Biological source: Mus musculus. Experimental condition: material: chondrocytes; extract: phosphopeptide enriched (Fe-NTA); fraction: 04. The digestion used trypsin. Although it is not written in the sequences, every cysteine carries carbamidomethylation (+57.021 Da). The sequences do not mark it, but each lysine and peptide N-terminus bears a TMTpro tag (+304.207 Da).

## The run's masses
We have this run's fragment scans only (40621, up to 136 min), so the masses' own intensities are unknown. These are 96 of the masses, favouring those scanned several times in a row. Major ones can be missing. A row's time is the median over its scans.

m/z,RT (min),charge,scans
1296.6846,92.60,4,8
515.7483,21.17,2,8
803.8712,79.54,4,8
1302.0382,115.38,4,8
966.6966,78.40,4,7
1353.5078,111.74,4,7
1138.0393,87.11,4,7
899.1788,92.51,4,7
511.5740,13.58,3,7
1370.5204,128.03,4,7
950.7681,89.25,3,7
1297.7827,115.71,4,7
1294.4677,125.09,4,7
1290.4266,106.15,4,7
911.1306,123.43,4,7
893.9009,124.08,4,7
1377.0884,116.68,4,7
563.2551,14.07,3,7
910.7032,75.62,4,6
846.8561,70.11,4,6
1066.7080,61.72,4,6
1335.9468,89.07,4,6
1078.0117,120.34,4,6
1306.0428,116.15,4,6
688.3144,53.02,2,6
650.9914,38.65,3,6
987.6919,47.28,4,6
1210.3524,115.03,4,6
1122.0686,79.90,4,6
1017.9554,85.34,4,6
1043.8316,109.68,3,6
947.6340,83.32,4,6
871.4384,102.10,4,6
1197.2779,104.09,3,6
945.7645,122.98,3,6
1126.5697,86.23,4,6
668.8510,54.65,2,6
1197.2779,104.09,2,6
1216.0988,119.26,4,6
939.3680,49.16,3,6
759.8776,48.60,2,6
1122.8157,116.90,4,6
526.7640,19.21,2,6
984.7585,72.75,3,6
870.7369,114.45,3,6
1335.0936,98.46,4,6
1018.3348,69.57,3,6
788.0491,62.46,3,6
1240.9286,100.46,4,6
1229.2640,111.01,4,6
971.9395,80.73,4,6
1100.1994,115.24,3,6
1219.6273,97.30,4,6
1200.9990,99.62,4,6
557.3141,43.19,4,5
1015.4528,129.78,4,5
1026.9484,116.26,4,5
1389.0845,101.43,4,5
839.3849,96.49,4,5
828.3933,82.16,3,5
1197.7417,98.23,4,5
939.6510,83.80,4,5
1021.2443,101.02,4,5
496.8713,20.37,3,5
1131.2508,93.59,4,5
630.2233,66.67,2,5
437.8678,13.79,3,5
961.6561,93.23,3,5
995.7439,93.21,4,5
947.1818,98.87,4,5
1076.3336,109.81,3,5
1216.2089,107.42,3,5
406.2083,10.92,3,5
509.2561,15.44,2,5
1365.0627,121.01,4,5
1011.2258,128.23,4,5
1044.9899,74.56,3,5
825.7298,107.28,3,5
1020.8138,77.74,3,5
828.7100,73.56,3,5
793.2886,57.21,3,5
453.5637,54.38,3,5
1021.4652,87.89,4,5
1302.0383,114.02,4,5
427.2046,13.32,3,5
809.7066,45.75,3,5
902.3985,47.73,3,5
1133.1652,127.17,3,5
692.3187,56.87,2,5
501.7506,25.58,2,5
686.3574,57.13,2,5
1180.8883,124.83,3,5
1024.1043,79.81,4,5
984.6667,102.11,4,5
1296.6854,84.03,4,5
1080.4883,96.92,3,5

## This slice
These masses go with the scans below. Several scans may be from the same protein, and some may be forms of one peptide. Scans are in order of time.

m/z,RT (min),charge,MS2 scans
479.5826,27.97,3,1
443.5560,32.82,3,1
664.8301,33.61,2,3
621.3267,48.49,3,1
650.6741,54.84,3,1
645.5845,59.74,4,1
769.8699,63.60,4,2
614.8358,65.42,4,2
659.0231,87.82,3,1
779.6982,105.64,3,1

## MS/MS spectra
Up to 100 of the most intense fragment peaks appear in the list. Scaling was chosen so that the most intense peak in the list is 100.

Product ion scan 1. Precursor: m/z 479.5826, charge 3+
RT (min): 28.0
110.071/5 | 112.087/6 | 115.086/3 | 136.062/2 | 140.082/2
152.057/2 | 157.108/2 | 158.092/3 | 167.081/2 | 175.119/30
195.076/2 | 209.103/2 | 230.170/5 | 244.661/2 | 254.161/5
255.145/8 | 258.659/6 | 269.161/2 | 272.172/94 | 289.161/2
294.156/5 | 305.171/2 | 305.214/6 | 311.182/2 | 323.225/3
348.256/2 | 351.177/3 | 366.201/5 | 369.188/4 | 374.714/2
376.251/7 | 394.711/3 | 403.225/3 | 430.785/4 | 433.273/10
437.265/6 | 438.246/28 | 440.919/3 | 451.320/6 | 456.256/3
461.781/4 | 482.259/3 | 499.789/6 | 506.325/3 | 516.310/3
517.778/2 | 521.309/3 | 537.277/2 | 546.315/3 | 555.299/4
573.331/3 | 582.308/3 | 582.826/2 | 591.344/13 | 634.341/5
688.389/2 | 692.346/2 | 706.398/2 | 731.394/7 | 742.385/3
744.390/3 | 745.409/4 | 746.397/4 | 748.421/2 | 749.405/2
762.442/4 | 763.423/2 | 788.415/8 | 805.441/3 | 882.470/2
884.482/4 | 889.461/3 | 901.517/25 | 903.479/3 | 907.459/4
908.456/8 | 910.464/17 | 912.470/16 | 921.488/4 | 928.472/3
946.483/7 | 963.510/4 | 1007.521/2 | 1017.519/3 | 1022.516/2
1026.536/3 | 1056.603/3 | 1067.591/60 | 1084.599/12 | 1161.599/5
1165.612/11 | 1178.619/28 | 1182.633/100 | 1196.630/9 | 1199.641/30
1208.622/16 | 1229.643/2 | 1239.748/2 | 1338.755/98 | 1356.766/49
Fragment ions: y2 at 272.172; b9-H3PO4 at 1067.591; y1 at 175.119; y4-H3PO4 at 438.246; b7 at 901.517; b4 at 591.344; b2 at 433.273; y2-NH3 at 255.145; b1 at 376.251; tag ion at 305.214; immonium R-NH3 at 112.087; b8++ at 499.789; y2-H2O at 254.161; b6 at 745.409; y10-H3PO4 at 963.510; b7-NH3 at 884.482; y10-H3PO4++ at 482.259; y1-NH3 at 158.092; y8-H3PO4++ at 403.225; b3-H2O at 516.310; a3 at 506.325; b4-H2O at 573.331; y8-H3PO4 at 805.441; y7-H3PO4++ at 374.714; y7-H3PO4 at 748.421; y1-H2O at 157.108; b10-H3PO4++ at 582.826; b5 at 688.389; a1 at 348.256; int. PGR at 311.182
Possible identities:
- AGTGPGRPS[+79.9663]PR (0.99)
Protein: Proline/serine-rich coiled-coil protein 1 (Psrc1, Q9D0P7)

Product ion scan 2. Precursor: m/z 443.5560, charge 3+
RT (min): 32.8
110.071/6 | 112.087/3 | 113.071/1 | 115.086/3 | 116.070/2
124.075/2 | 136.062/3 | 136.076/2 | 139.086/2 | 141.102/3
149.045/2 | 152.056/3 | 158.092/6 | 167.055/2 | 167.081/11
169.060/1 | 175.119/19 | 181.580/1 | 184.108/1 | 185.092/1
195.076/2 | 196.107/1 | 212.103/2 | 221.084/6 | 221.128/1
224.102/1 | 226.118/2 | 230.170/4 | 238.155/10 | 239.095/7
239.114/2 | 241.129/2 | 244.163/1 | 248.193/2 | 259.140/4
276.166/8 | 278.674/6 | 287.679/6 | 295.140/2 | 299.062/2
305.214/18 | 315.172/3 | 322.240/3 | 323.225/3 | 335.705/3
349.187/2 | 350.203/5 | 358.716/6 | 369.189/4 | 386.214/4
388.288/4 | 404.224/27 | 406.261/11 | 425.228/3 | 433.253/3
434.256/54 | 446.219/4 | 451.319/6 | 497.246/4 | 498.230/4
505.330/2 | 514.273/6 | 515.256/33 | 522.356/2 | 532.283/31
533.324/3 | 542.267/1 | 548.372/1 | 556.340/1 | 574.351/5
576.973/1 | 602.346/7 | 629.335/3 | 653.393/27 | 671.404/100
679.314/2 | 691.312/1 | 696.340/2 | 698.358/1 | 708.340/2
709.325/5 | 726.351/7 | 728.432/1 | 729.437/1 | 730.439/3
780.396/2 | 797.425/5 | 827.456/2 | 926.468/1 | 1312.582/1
Fragment ions: b1 at 434.256; y4-NH3 at 515.256; y4 at 532.283; y3 at 404.224; y1 at 175.119; tag ion at 305.214; a1 at 406.261; y2 at 276.166; b3-H3PO4 at 602.346; y1-NH3 at 158.092; y4-H2O at 514.273; y7-H3PO4 at 797.425; y3-H2O at 386.214; y2-NH3 at 259.140; y5 at 629.335; immonium R-NH3 at 112.087; y5++ at 315.172; b2 at 533.324; a2 at 505.330; b5-H3PO4 at 827.456; y6-H3PO4 at 698.358
Possible identities:
- EVS[+79.9663]PQQTR (0.99)
Protein: E3 ubiquitin-protein ligase RAD18 (Rad18, Q9QXK2)

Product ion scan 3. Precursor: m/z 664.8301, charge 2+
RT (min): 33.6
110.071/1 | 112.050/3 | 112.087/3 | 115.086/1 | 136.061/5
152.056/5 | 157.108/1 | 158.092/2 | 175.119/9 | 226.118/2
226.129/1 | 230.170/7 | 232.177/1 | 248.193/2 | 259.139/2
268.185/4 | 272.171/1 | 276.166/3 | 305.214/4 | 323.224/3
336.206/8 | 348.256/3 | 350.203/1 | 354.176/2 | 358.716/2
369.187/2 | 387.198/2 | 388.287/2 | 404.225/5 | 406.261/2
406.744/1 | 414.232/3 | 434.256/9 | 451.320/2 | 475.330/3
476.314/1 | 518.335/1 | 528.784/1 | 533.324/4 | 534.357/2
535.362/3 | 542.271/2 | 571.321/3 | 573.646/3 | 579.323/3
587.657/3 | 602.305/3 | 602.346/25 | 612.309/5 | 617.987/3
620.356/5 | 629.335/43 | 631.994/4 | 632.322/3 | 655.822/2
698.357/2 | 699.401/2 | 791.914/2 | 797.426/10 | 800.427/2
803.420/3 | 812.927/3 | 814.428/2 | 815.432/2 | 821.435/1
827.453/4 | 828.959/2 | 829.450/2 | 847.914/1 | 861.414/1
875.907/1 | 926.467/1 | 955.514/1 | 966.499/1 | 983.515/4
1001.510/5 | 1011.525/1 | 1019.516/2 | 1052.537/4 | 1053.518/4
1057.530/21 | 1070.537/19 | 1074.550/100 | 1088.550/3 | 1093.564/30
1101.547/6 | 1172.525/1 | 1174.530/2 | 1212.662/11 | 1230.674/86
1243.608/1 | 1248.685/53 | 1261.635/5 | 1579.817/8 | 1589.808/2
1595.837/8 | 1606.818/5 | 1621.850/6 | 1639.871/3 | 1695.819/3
Same neutral mass as scan 2, in a different charge state. Recurring here: scan 2's b1, b2, y1, y2, y3 and y5.
Fragment ions: y5 at 629.335; b3-H3PO4 at 602.346; y7-H3PO4 at 797.426; b1 at 434.256; y1 at 175.119; y3 at 404.225; y5-NH3 at 612.309; tag ion at 305.214; b5-H3PO4 at 827.453; b2 at 533.324; immonium R-NH3 at 112.087; y2 at 276.166; a1 at 406.261; y2-NH3 at 259.139; parent-H2O++ at 655.822; y6-H3PO4 at 698.357; y1-NH3 at 158.092; b4-H3PO4 at 699.401; y3-NH3 at 387.198; y1-H2O at 157.108; b6-H3PO4 at 955.514
Possible identities:
- EVS[+79.9663]PQQTR (0.99)
Protein: E3 ubiquitin-protein ligase RAD18 (Rad18, Q9QXK2)

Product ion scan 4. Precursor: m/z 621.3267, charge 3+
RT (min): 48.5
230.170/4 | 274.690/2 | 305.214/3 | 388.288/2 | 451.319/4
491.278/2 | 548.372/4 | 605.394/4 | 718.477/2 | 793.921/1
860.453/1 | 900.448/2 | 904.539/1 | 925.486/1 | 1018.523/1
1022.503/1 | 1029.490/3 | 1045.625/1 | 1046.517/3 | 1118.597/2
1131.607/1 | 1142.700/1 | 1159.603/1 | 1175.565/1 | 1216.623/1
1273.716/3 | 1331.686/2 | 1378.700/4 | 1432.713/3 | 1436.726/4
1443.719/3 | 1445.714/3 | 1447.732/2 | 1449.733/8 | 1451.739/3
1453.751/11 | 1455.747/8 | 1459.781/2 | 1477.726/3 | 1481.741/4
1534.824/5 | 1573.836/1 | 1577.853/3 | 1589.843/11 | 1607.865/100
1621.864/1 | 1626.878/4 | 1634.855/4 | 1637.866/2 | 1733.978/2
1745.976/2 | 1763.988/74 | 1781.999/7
Fragment ions: y1 at 451.319; y3 at 605.394; y2 at 548.372; b8-H3PO4 at 1046.517; tag ion at 305.214; y10-H3PO4 at 1273.716; b2 at 491.278; y4 at 718.477; y2++ at 274.690; b9-H3PO4 at 1159.603; y6 at 904.539; b10-H3PO4 at 1216.623; b6-H3PO4 at 860.453
Possible identities:
- GES[+79.9663]GSRGELGPK (0.50)
- GESGS[+79.9663]RGELGPK (0.40)
Protein: Collagen, type IX, alpha 3 (Col9a3, A2ACT7)

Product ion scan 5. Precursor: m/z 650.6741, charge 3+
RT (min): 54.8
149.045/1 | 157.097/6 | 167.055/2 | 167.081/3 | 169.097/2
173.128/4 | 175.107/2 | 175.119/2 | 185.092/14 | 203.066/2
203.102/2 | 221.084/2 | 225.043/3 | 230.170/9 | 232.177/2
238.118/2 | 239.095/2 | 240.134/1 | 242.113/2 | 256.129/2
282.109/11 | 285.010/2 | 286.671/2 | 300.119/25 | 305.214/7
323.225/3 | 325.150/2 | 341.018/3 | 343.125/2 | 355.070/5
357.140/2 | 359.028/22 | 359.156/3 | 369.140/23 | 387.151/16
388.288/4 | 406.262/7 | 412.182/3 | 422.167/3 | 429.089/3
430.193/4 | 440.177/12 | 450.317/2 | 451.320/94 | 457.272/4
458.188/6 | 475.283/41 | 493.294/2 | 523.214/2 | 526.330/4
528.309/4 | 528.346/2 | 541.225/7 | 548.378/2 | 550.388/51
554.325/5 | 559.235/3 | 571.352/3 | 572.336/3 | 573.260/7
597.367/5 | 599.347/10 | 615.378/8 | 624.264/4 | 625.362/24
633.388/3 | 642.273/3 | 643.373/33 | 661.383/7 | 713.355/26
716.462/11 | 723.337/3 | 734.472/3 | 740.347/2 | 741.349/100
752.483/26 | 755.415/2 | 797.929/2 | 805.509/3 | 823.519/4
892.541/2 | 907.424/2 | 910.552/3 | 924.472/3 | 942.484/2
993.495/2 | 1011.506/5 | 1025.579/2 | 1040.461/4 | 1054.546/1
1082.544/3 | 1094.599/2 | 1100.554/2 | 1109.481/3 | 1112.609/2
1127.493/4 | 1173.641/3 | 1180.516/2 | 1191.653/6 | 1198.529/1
Fragment ions: b4 at 741.349; y1 at 451.320; y2 at 550.388; b2-H3PO4 at 475.283; b4-H3PO4 at 643.373; a4 at 713.355; y4 at 752.483; int. PSD at 300.119; int. PSDS at 387.151; int. PS at 185.092; int. PSD-H2O at 282.109; b1 at 406.262; b2 at 573.260; tag ion at 305.214; int. PSDSA at 458.188; y9-H2O at 1191.653; int. PS-CO at 157.097; b8 at 1127.493; y5 at 823.519; b7 at 1040.461; y6 at 910.552; b3-H3PO4 at 572.336; y4-H2O at 734.472; y5-H2O at 805.509; int. PSDSAT at 559.235; b4-H2O at 723.337; int. PS-H2O at 167.081; b8-H2O at 1109.481; y6-H2O at 892.541; int. APS-H2O at 238.118; b6-H2O at 907.424; b9-H2O at 1180.516; int. SD at 203.066; int. APS at 256.129; int. TT-CO at 175.107; int. TT at 203.102; y7 at 1025.579; y8 at 1112.609; y8-H2O at 1094.599; b7-H3PO4 at 942.484; b9-H3PO4 at 1100.554; int. PA at 169.097; b9 at 1198.529
Possible identities:
- TS[+79.9663]PAPSDSATTVK (0.99)
Protein: Cytospin-B (Specc1, Q5SXY1)

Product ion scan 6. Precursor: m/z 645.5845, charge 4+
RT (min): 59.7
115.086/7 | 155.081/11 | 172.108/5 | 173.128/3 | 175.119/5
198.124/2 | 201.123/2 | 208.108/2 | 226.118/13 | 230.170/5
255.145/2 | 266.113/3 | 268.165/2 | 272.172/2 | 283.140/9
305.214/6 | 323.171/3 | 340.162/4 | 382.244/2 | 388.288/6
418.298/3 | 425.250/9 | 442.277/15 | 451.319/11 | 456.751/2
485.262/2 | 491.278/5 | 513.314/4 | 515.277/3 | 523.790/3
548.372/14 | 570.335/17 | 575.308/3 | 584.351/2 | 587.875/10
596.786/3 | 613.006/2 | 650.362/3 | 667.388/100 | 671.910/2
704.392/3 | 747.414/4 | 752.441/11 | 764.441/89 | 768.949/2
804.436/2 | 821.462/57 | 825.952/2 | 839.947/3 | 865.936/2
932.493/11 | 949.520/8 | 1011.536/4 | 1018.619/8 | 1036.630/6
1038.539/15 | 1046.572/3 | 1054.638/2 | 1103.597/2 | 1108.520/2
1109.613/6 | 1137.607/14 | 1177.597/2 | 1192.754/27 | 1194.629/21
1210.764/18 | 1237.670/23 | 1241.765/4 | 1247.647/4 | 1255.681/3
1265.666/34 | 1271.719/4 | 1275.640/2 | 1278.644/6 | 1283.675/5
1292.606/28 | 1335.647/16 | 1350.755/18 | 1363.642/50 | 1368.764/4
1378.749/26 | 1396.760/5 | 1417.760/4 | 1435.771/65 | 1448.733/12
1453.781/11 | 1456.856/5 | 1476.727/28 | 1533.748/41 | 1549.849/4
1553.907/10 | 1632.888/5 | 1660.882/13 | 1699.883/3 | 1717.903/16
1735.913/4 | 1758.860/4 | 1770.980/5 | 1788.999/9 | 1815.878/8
Fragment ions: y7 at 667.388; y8 at 764.441; b13-H3PO4 at 1435.771; y9 at 821.462; b11 at 1363.642; b13 at 1533.748; b11-H3PO4 at 1265.666; b12 at 1476.727; b10 at 1292.606; b12-H3PO4 at 1378.749; b10-H3PO4 at 1194.629; y6 at 570.335; a11 at 1335.647; b16-H3PO4 at 1717.903; y4 at 442.277; b8-H3PO4 at 1038.539; b9-H3PO4 at 1137.607; int. PQ at 226.118; b15-H3PO4 at 1660.882; a12 at 1448.733; int. GP at 155.081; y10-NH3 at 932.493; y4-NH3 at 425.250; int. GPQ at 283.140; b16 at 1815.878; y10 at 949.520; tag ion at 305.214; y1 at 175.119; b2 at 491.278; b15 at 1758.860; y5 at 513.314; y8-NH3 at 747.414; int. GPQG at 340.162; y11 at 1046.572; y7-NH3 at 650.362; y11++ at 523.790; y11-NH3++ at 515.277; int. PPGA at 323.171; b7++ at 485.262; int. PQ-CO at 198.124; y9-NH3 at 804.436; int. LGP at 268.165; b6++ at 456.751; y12 at 1103.597
Possible identities:
- GEAGHRGS[+79.9663]VGALGPQGPPGAPGIR (0.99)
Protein: Collagen, type IX, alpha 3 (Col9a3, A2ACT7)

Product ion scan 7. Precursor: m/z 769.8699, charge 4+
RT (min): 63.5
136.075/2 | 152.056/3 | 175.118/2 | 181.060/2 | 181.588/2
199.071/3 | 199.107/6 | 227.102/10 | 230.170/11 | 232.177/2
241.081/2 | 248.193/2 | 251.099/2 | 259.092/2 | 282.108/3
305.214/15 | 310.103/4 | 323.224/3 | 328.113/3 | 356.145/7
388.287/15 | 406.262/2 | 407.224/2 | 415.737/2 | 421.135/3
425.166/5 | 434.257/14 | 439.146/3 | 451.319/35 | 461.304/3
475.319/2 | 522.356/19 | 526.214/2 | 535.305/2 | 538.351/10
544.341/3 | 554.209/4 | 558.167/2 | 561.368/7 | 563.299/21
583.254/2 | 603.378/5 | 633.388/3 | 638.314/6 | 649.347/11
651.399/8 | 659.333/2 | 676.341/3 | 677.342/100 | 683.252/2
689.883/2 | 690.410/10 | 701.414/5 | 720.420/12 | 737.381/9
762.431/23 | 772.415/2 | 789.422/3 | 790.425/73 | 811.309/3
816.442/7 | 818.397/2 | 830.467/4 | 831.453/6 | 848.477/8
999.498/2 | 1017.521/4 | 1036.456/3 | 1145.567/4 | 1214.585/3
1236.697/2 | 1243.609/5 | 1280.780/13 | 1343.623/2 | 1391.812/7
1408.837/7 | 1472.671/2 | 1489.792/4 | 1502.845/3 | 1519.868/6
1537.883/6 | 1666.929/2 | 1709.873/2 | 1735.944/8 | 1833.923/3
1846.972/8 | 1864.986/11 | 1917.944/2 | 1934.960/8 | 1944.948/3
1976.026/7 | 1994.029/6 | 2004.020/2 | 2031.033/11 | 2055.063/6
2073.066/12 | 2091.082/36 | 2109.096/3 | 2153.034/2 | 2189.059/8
Fragment ions: b3 at 677.342; b4 at 790.425; y1 at 451.319; a4 at 762.431; b2 at 563.299; y2 at 522.356; tag ion at 305.214; b1 at 434.257; y6-H3PO4 at 1280.780; y4-H3PO4 at 720.420; a3 at 649.347; int. EQK at 690.410; int. PE at 227.102; y13-H3PO4 at 2189.059; y3 at 651.399; y5-H3PO4 at 848.477; int. PEE at 356.145; y7-H3PO4 at 1408.837; int. QK at 561.368; int. PE-CO at 199.107; y8-H3PO4 at 1537.883; y7-NH3 at 1489.792; b7 at 1145.567; y3-H2O at 633.388; b8-H3PO4 at 1214.585; y10-H3PO4 at 1833.923; int. EE-H2O at 241.081; y4 at 818.397; y6++ at 689.883; b3-H2O at 659.333; a2 at 535.305; a1 at 406.262; b9-H3PO4 at 1343.623; b4-H2O at 772.415; y9-H3PO4 at 1666.929; b6-NH3 at 999.498; int. EE at 259.092; b10-H3PO4 at 1472.671
Possible identities:
- EENLPEES[+79.9663]EEQKQS[+79.9663]EAK (0.99)
Protein: Golgi integral membrane protein 4 (Golim4, Q8BXA1)

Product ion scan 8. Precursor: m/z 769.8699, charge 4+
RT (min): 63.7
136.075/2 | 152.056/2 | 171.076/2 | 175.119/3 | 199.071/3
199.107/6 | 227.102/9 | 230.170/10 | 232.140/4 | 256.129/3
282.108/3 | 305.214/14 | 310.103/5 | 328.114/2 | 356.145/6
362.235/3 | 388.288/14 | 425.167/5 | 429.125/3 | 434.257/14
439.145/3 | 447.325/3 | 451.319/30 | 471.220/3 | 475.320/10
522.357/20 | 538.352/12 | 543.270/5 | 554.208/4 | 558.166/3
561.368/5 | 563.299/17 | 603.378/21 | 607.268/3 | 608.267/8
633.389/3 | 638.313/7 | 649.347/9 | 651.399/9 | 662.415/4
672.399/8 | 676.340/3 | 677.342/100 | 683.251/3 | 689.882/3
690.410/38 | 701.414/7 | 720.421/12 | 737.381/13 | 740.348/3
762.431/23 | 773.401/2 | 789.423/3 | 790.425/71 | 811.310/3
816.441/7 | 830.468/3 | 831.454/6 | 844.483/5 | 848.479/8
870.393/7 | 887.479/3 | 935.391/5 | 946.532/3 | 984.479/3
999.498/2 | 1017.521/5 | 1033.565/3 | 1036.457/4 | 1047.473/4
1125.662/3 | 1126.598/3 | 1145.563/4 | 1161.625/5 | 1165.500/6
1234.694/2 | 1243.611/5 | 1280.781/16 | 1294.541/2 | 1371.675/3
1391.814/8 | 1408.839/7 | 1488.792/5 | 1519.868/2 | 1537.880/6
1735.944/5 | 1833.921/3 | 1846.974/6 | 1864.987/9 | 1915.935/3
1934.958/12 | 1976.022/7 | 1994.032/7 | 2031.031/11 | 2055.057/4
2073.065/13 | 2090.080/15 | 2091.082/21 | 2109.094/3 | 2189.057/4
The same precursor as scan 7 and at about the same time. Shared peaks include that scan's b2, b3, b4, b7, y1, y2, y3 and y6++.
Fragment ions: b3 at 677.342; b4 at 790.425; int. EQK at 690.410; y1 at 451.319; a4 at 762.431; y2 at 522.357; b2 at 563.299; y6-H3PO4 at 1280.781; b1 at 434.257; tag ion at 305.214; y4-H3PO4 at 720.421; int. PE at 227.102; y3 at 651.399; a3 at 649.347; y5-H3PO4 at 848.479; int. EQK-H2O at 672.399; y7-H3PO4 at 1408.839; y8-H3PO4 at 1537.880; int. PEE at 356.145; int. PE-CO at 199.107; int. QK at 561.368; y13-H3PO4 at 2189.057; b7 at 1145.563; y3-H2O at 633.389; y6++ at 689.882; y10-H3PO4 at 1833.921; b5 at 887.479; b8-H2O at 1294.541; b6-NH3 at 999.498; b4-NH3 at 773.401
Possible identities:
- EENLPEES[+79.9663]EEQKQS[+79.9663]EAK (0.99)
Protein: Golgi integral membrane protein 4 (Golim4, Q8BXA1)

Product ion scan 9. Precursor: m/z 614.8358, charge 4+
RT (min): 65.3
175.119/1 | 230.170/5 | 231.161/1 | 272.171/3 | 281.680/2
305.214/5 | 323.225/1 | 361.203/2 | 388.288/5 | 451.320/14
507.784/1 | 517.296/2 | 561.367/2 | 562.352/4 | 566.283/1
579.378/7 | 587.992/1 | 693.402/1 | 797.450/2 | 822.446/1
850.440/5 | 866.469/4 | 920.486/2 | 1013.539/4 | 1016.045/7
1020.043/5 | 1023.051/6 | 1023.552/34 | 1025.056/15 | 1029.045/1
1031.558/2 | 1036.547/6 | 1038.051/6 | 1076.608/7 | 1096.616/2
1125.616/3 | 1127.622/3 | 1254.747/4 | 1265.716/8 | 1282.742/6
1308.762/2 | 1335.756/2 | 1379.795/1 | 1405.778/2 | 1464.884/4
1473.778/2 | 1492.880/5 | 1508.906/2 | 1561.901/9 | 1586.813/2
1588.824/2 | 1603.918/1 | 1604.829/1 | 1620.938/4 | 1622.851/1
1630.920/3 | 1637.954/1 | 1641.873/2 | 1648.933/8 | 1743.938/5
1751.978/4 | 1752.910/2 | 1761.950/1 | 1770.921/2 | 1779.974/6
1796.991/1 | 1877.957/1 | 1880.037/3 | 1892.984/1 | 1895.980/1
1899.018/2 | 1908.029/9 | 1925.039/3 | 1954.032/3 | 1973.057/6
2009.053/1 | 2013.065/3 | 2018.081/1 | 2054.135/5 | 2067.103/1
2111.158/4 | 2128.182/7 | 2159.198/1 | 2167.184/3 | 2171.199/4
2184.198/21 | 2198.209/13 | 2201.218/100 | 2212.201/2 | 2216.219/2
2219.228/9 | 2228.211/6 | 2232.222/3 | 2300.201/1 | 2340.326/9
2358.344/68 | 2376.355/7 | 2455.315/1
Fragment ions: y1 at 451.320; b11-H3PO4 at 1908.029; b8-H3PO4 at 1561.901; b5-NH3 at 1265.716; b9-H3PO4 at 1648.933; y7-H3PO4 at 1076.608; y2 at 579.378; b10-H3PO4 at 1779.974; b5 at 1282.742; b4 at 850.440; tag ion at 305.214; b7 at 1492.880; y5-H3PO4 at 866.469; y2-NH3 at 562.352; a5 at 1254.747; a7 at 1464.884; y4 at 797.450; y2-H2O at 561.367; b8-H2O at 1641.873; y8-H3PO4 at 1508.906; b3++ at 361.203; y2-NH3++ at 281.680; a3 at 693.402; a4 at 822.446; b6 at 1379.795; y9-H3PO4 at 1637.954; b10 at 1877.957; b1++ at 231.161
Possible identities:
- RMEEKPLS[+79.9663]SMQK (0.95)
Protein: Golgi integral membrane protein 4 (Golim4, Q8BXA1)

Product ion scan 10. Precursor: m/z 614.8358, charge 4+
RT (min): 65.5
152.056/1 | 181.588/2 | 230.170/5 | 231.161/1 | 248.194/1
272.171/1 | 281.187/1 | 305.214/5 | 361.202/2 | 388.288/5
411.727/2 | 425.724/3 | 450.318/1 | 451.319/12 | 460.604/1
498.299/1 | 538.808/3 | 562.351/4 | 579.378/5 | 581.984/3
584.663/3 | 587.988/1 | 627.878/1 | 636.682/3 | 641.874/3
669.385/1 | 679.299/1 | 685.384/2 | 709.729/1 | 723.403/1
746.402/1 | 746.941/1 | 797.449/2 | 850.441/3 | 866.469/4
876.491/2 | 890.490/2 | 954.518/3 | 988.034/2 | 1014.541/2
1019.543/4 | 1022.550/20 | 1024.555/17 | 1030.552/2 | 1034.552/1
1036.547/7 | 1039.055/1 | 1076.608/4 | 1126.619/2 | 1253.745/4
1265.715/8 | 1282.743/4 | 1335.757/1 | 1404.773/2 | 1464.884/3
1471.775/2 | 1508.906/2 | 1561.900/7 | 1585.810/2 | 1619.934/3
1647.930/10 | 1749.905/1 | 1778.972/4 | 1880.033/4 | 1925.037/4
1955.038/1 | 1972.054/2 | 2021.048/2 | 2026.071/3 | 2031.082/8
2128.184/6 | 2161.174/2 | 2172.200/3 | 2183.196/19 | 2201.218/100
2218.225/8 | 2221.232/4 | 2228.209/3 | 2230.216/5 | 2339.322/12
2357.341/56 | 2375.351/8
Same precursor as scan 9 and at about the same time. The peaks in common include scan 9's b1++, b3++, b4, b5, y1, y2 and y4.
Fragment ions: y1 at 451.319; b5-NH3 at 1265.715; b8-H3PO4 at 1561.900; y2 at 579.378; tag ion at 305.214; y5-H3PO4 at 866.469; y7-H3PO4 at 1076.608; b5 at 1282.743; y2-NH3 at 562.351; b4++ at 425.724; y7-H3PO4++ at 538.808; b5++ at 641.874; b4 at 850.441; b11-H3PO4++ at 954.518; y4 at 797.449; b3++ at 361.202; b10-H3PO4++ at 890.490; y8-H3PO4 at 1508.906; b6+++ at 460.604; b7+++ at 498.299; b1++ at 231.161; b7++ at 746.941
Possible identities:
- RMEEKPLS[+79.9663]SMQK (0.95)
Protein: Golgi integral membrane protein 4 (Golim4, Q8BXA1)

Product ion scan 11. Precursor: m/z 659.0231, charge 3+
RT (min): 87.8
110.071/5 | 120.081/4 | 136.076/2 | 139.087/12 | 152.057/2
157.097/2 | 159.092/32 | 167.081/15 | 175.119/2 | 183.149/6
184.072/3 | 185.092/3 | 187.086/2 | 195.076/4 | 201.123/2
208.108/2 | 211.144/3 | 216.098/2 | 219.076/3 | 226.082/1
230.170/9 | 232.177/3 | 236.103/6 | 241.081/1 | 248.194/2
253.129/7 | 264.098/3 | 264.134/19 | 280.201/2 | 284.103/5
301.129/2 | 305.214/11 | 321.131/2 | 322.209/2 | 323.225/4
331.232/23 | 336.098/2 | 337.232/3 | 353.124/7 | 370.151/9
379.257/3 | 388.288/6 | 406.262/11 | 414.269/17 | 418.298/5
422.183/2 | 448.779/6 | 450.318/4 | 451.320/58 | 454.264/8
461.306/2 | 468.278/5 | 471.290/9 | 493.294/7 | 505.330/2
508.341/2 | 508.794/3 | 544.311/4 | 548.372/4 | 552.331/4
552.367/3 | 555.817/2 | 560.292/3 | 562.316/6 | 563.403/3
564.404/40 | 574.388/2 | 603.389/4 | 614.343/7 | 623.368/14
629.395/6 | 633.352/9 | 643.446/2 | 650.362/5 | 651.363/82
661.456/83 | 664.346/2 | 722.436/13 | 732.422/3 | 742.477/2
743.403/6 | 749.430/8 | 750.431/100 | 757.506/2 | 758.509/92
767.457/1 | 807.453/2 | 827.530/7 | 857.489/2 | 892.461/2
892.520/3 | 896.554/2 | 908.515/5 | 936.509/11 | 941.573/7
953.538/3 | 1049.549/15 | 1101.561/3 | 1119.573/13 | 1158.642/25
Fragment ions: b5 at 750.431; y4 at 758.509; y3 at 661.456; b4 at 651.363; y1 at 451.320; y2 at 564.404; immonium W at 159.092; y3++ at 331.232; y5-H3PO4++ at 414.269; a4 at 623.368; b8-H3PO4 at 1119.573; a5 at 722.436; b6 at 936.509; b1 at 406.262; tag ion at 305.214; y6-H3PO4++ at 471.290; b4-H2O at 633.352; y6-H3PO4 at 941.573; y5-H3PO4 at 827.530; b2 at 493.294; b3-H2O at 562.316; int. PL-CO at 183.149; a6 at 908.515; a3 at 552.331; int. PL at 211.144; b5-H2O at 732.422; int. WN at 301.129; y3-H2O at 643.446
Possible identities:
- TSSAVWNS[+79.9663]PPLK (0.99)
Protein: Inner centromere protein (Incenp, Q9WU62)

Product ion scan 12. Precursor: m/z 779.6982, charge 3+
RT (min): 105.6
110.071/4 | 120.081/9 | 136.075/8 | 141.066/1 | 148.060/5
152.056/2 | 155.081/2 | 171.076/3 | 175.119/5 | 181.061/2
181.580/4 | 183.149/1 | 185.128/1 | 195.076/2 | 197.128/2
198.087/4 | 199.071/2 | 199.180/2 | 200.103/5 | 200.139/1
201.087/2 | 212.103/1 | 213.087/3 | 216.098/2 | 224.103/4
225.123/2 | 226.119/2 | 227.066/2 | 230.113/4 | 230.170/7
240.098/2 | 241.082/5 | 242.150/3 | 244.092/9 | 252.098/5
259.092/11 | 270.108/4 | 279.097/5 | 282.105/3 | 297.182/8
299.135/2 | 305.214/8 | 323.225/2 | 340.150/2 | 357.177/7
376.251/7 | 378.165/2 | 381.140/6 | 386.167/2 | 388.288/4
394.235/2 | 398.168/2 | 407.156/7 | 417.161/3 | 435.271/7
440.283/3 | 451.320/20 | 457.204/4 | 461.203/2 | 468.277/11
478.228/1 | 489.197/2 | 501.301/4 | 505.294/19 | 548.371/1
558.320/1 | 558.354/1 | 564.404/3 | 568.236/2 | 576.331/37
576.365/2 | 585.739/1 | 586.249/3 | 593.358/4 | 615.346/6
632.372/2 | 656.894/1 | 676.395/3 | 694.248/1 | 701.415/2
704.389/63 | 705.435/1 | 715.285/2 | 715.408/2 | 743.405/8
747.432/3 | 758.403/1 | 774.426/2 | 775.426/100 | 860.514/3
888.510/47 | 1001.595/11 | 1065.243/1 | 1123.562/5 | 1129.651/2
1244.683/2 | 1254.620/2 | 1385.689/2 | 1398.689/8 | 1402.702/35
Fragment ions: b5 at 775.426; b4 at 704.389; b6 at 888.510; b3 at 576.331; b2 at 505.294; b7 at 1001.595; y2-H2O at 259.092; int. QD at 244.092; immonium Y at 136.075; tag ion at 305.214; int. QDY at 407.156; int. LQD at 357.177; b1 at 376.251; y1 at 148.060; int. DY at 279.097; int. AQ at 200.103; int. TQ at 230.113; a5 at 747.432; a4 at 676.395; y4-H3PO4 at 417.161; int. LQ at 242.150; a6 at 860.514; int. QD-CO at 216.098; int. DYV at 378.165; b9 at 1244.683; int. EA at 201.087; b8 at 1129.651; b5-NH3 at 758.403; b3-H2O at 558.320; int. AL at 185.128; int. TQ-H2O at 212.103
Possible identities:
- AEAQALLQDYVSTQS[+79.9663]AEE (0.45)
- AEAQALLQDYVS[+79.9663]TQSAEE (0.30)
- AEAQALLQDYVST[+79.9663]QSAEE (0.15)
- AEAQALLQDY[+79.9663]VSTQSAEE (0.10)
Protein: Alanyl-tRNA editing protein Aarsd1 (Aarsd1, Q3THG9)

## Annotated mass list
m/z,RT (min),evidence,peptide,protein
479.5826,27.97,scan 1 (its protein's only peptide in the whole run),AGTGPGRPS[+79.9663]PR,Psrc1 (rests on one peptide)
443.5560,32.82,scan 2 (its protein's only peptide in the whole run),EVS[+79.9663]PQQTR,Rad18 (rests on one peptide)
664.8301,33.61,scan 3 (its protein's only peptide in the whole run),EVS[+79.9663]PQQTR,Rad18 (rests on one peptide)
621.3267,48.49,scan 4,GES[+79.9663]GSRGELGPK (site uncertain),Col9a3
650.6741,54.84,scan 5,TS[+79.9663]PAPSDSATTVK,Specc1
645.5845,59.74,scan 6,GEAGHRGS[+79.9663]VGALGPQGPPGAPGIR,Col9a3
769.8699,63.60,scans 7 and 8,EENLPEES[+79.9663]EEQKQS[+79.9663]EAK,Golim4
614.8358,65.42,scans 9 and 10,RMEEKPLS[+79.9663]SMQK,Golim4
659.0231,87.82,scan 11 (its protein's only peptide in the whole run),TSSAVWNS[+79.9663]PPLK,Incenp (rests on one peptide)
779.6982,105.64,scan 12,AEAQALLQDYVSTQS[+79.9663]AEE (site uncertain),Aarsd1

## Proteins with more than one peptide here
- Scans 4 and 6: 2 peptides of Collagen, type IX, alpha 3 (Col9a3, A2ACT7). These scans cover residues 375-398 and 462-473 of its 680 residues.
- Scans 7, 8, 9 and 10: 2 peptides of Golgi integral membrane protein 4 (Golim4, Q8BXA1). These scans cover residues 265-276 and 533-549 of its 655 residues.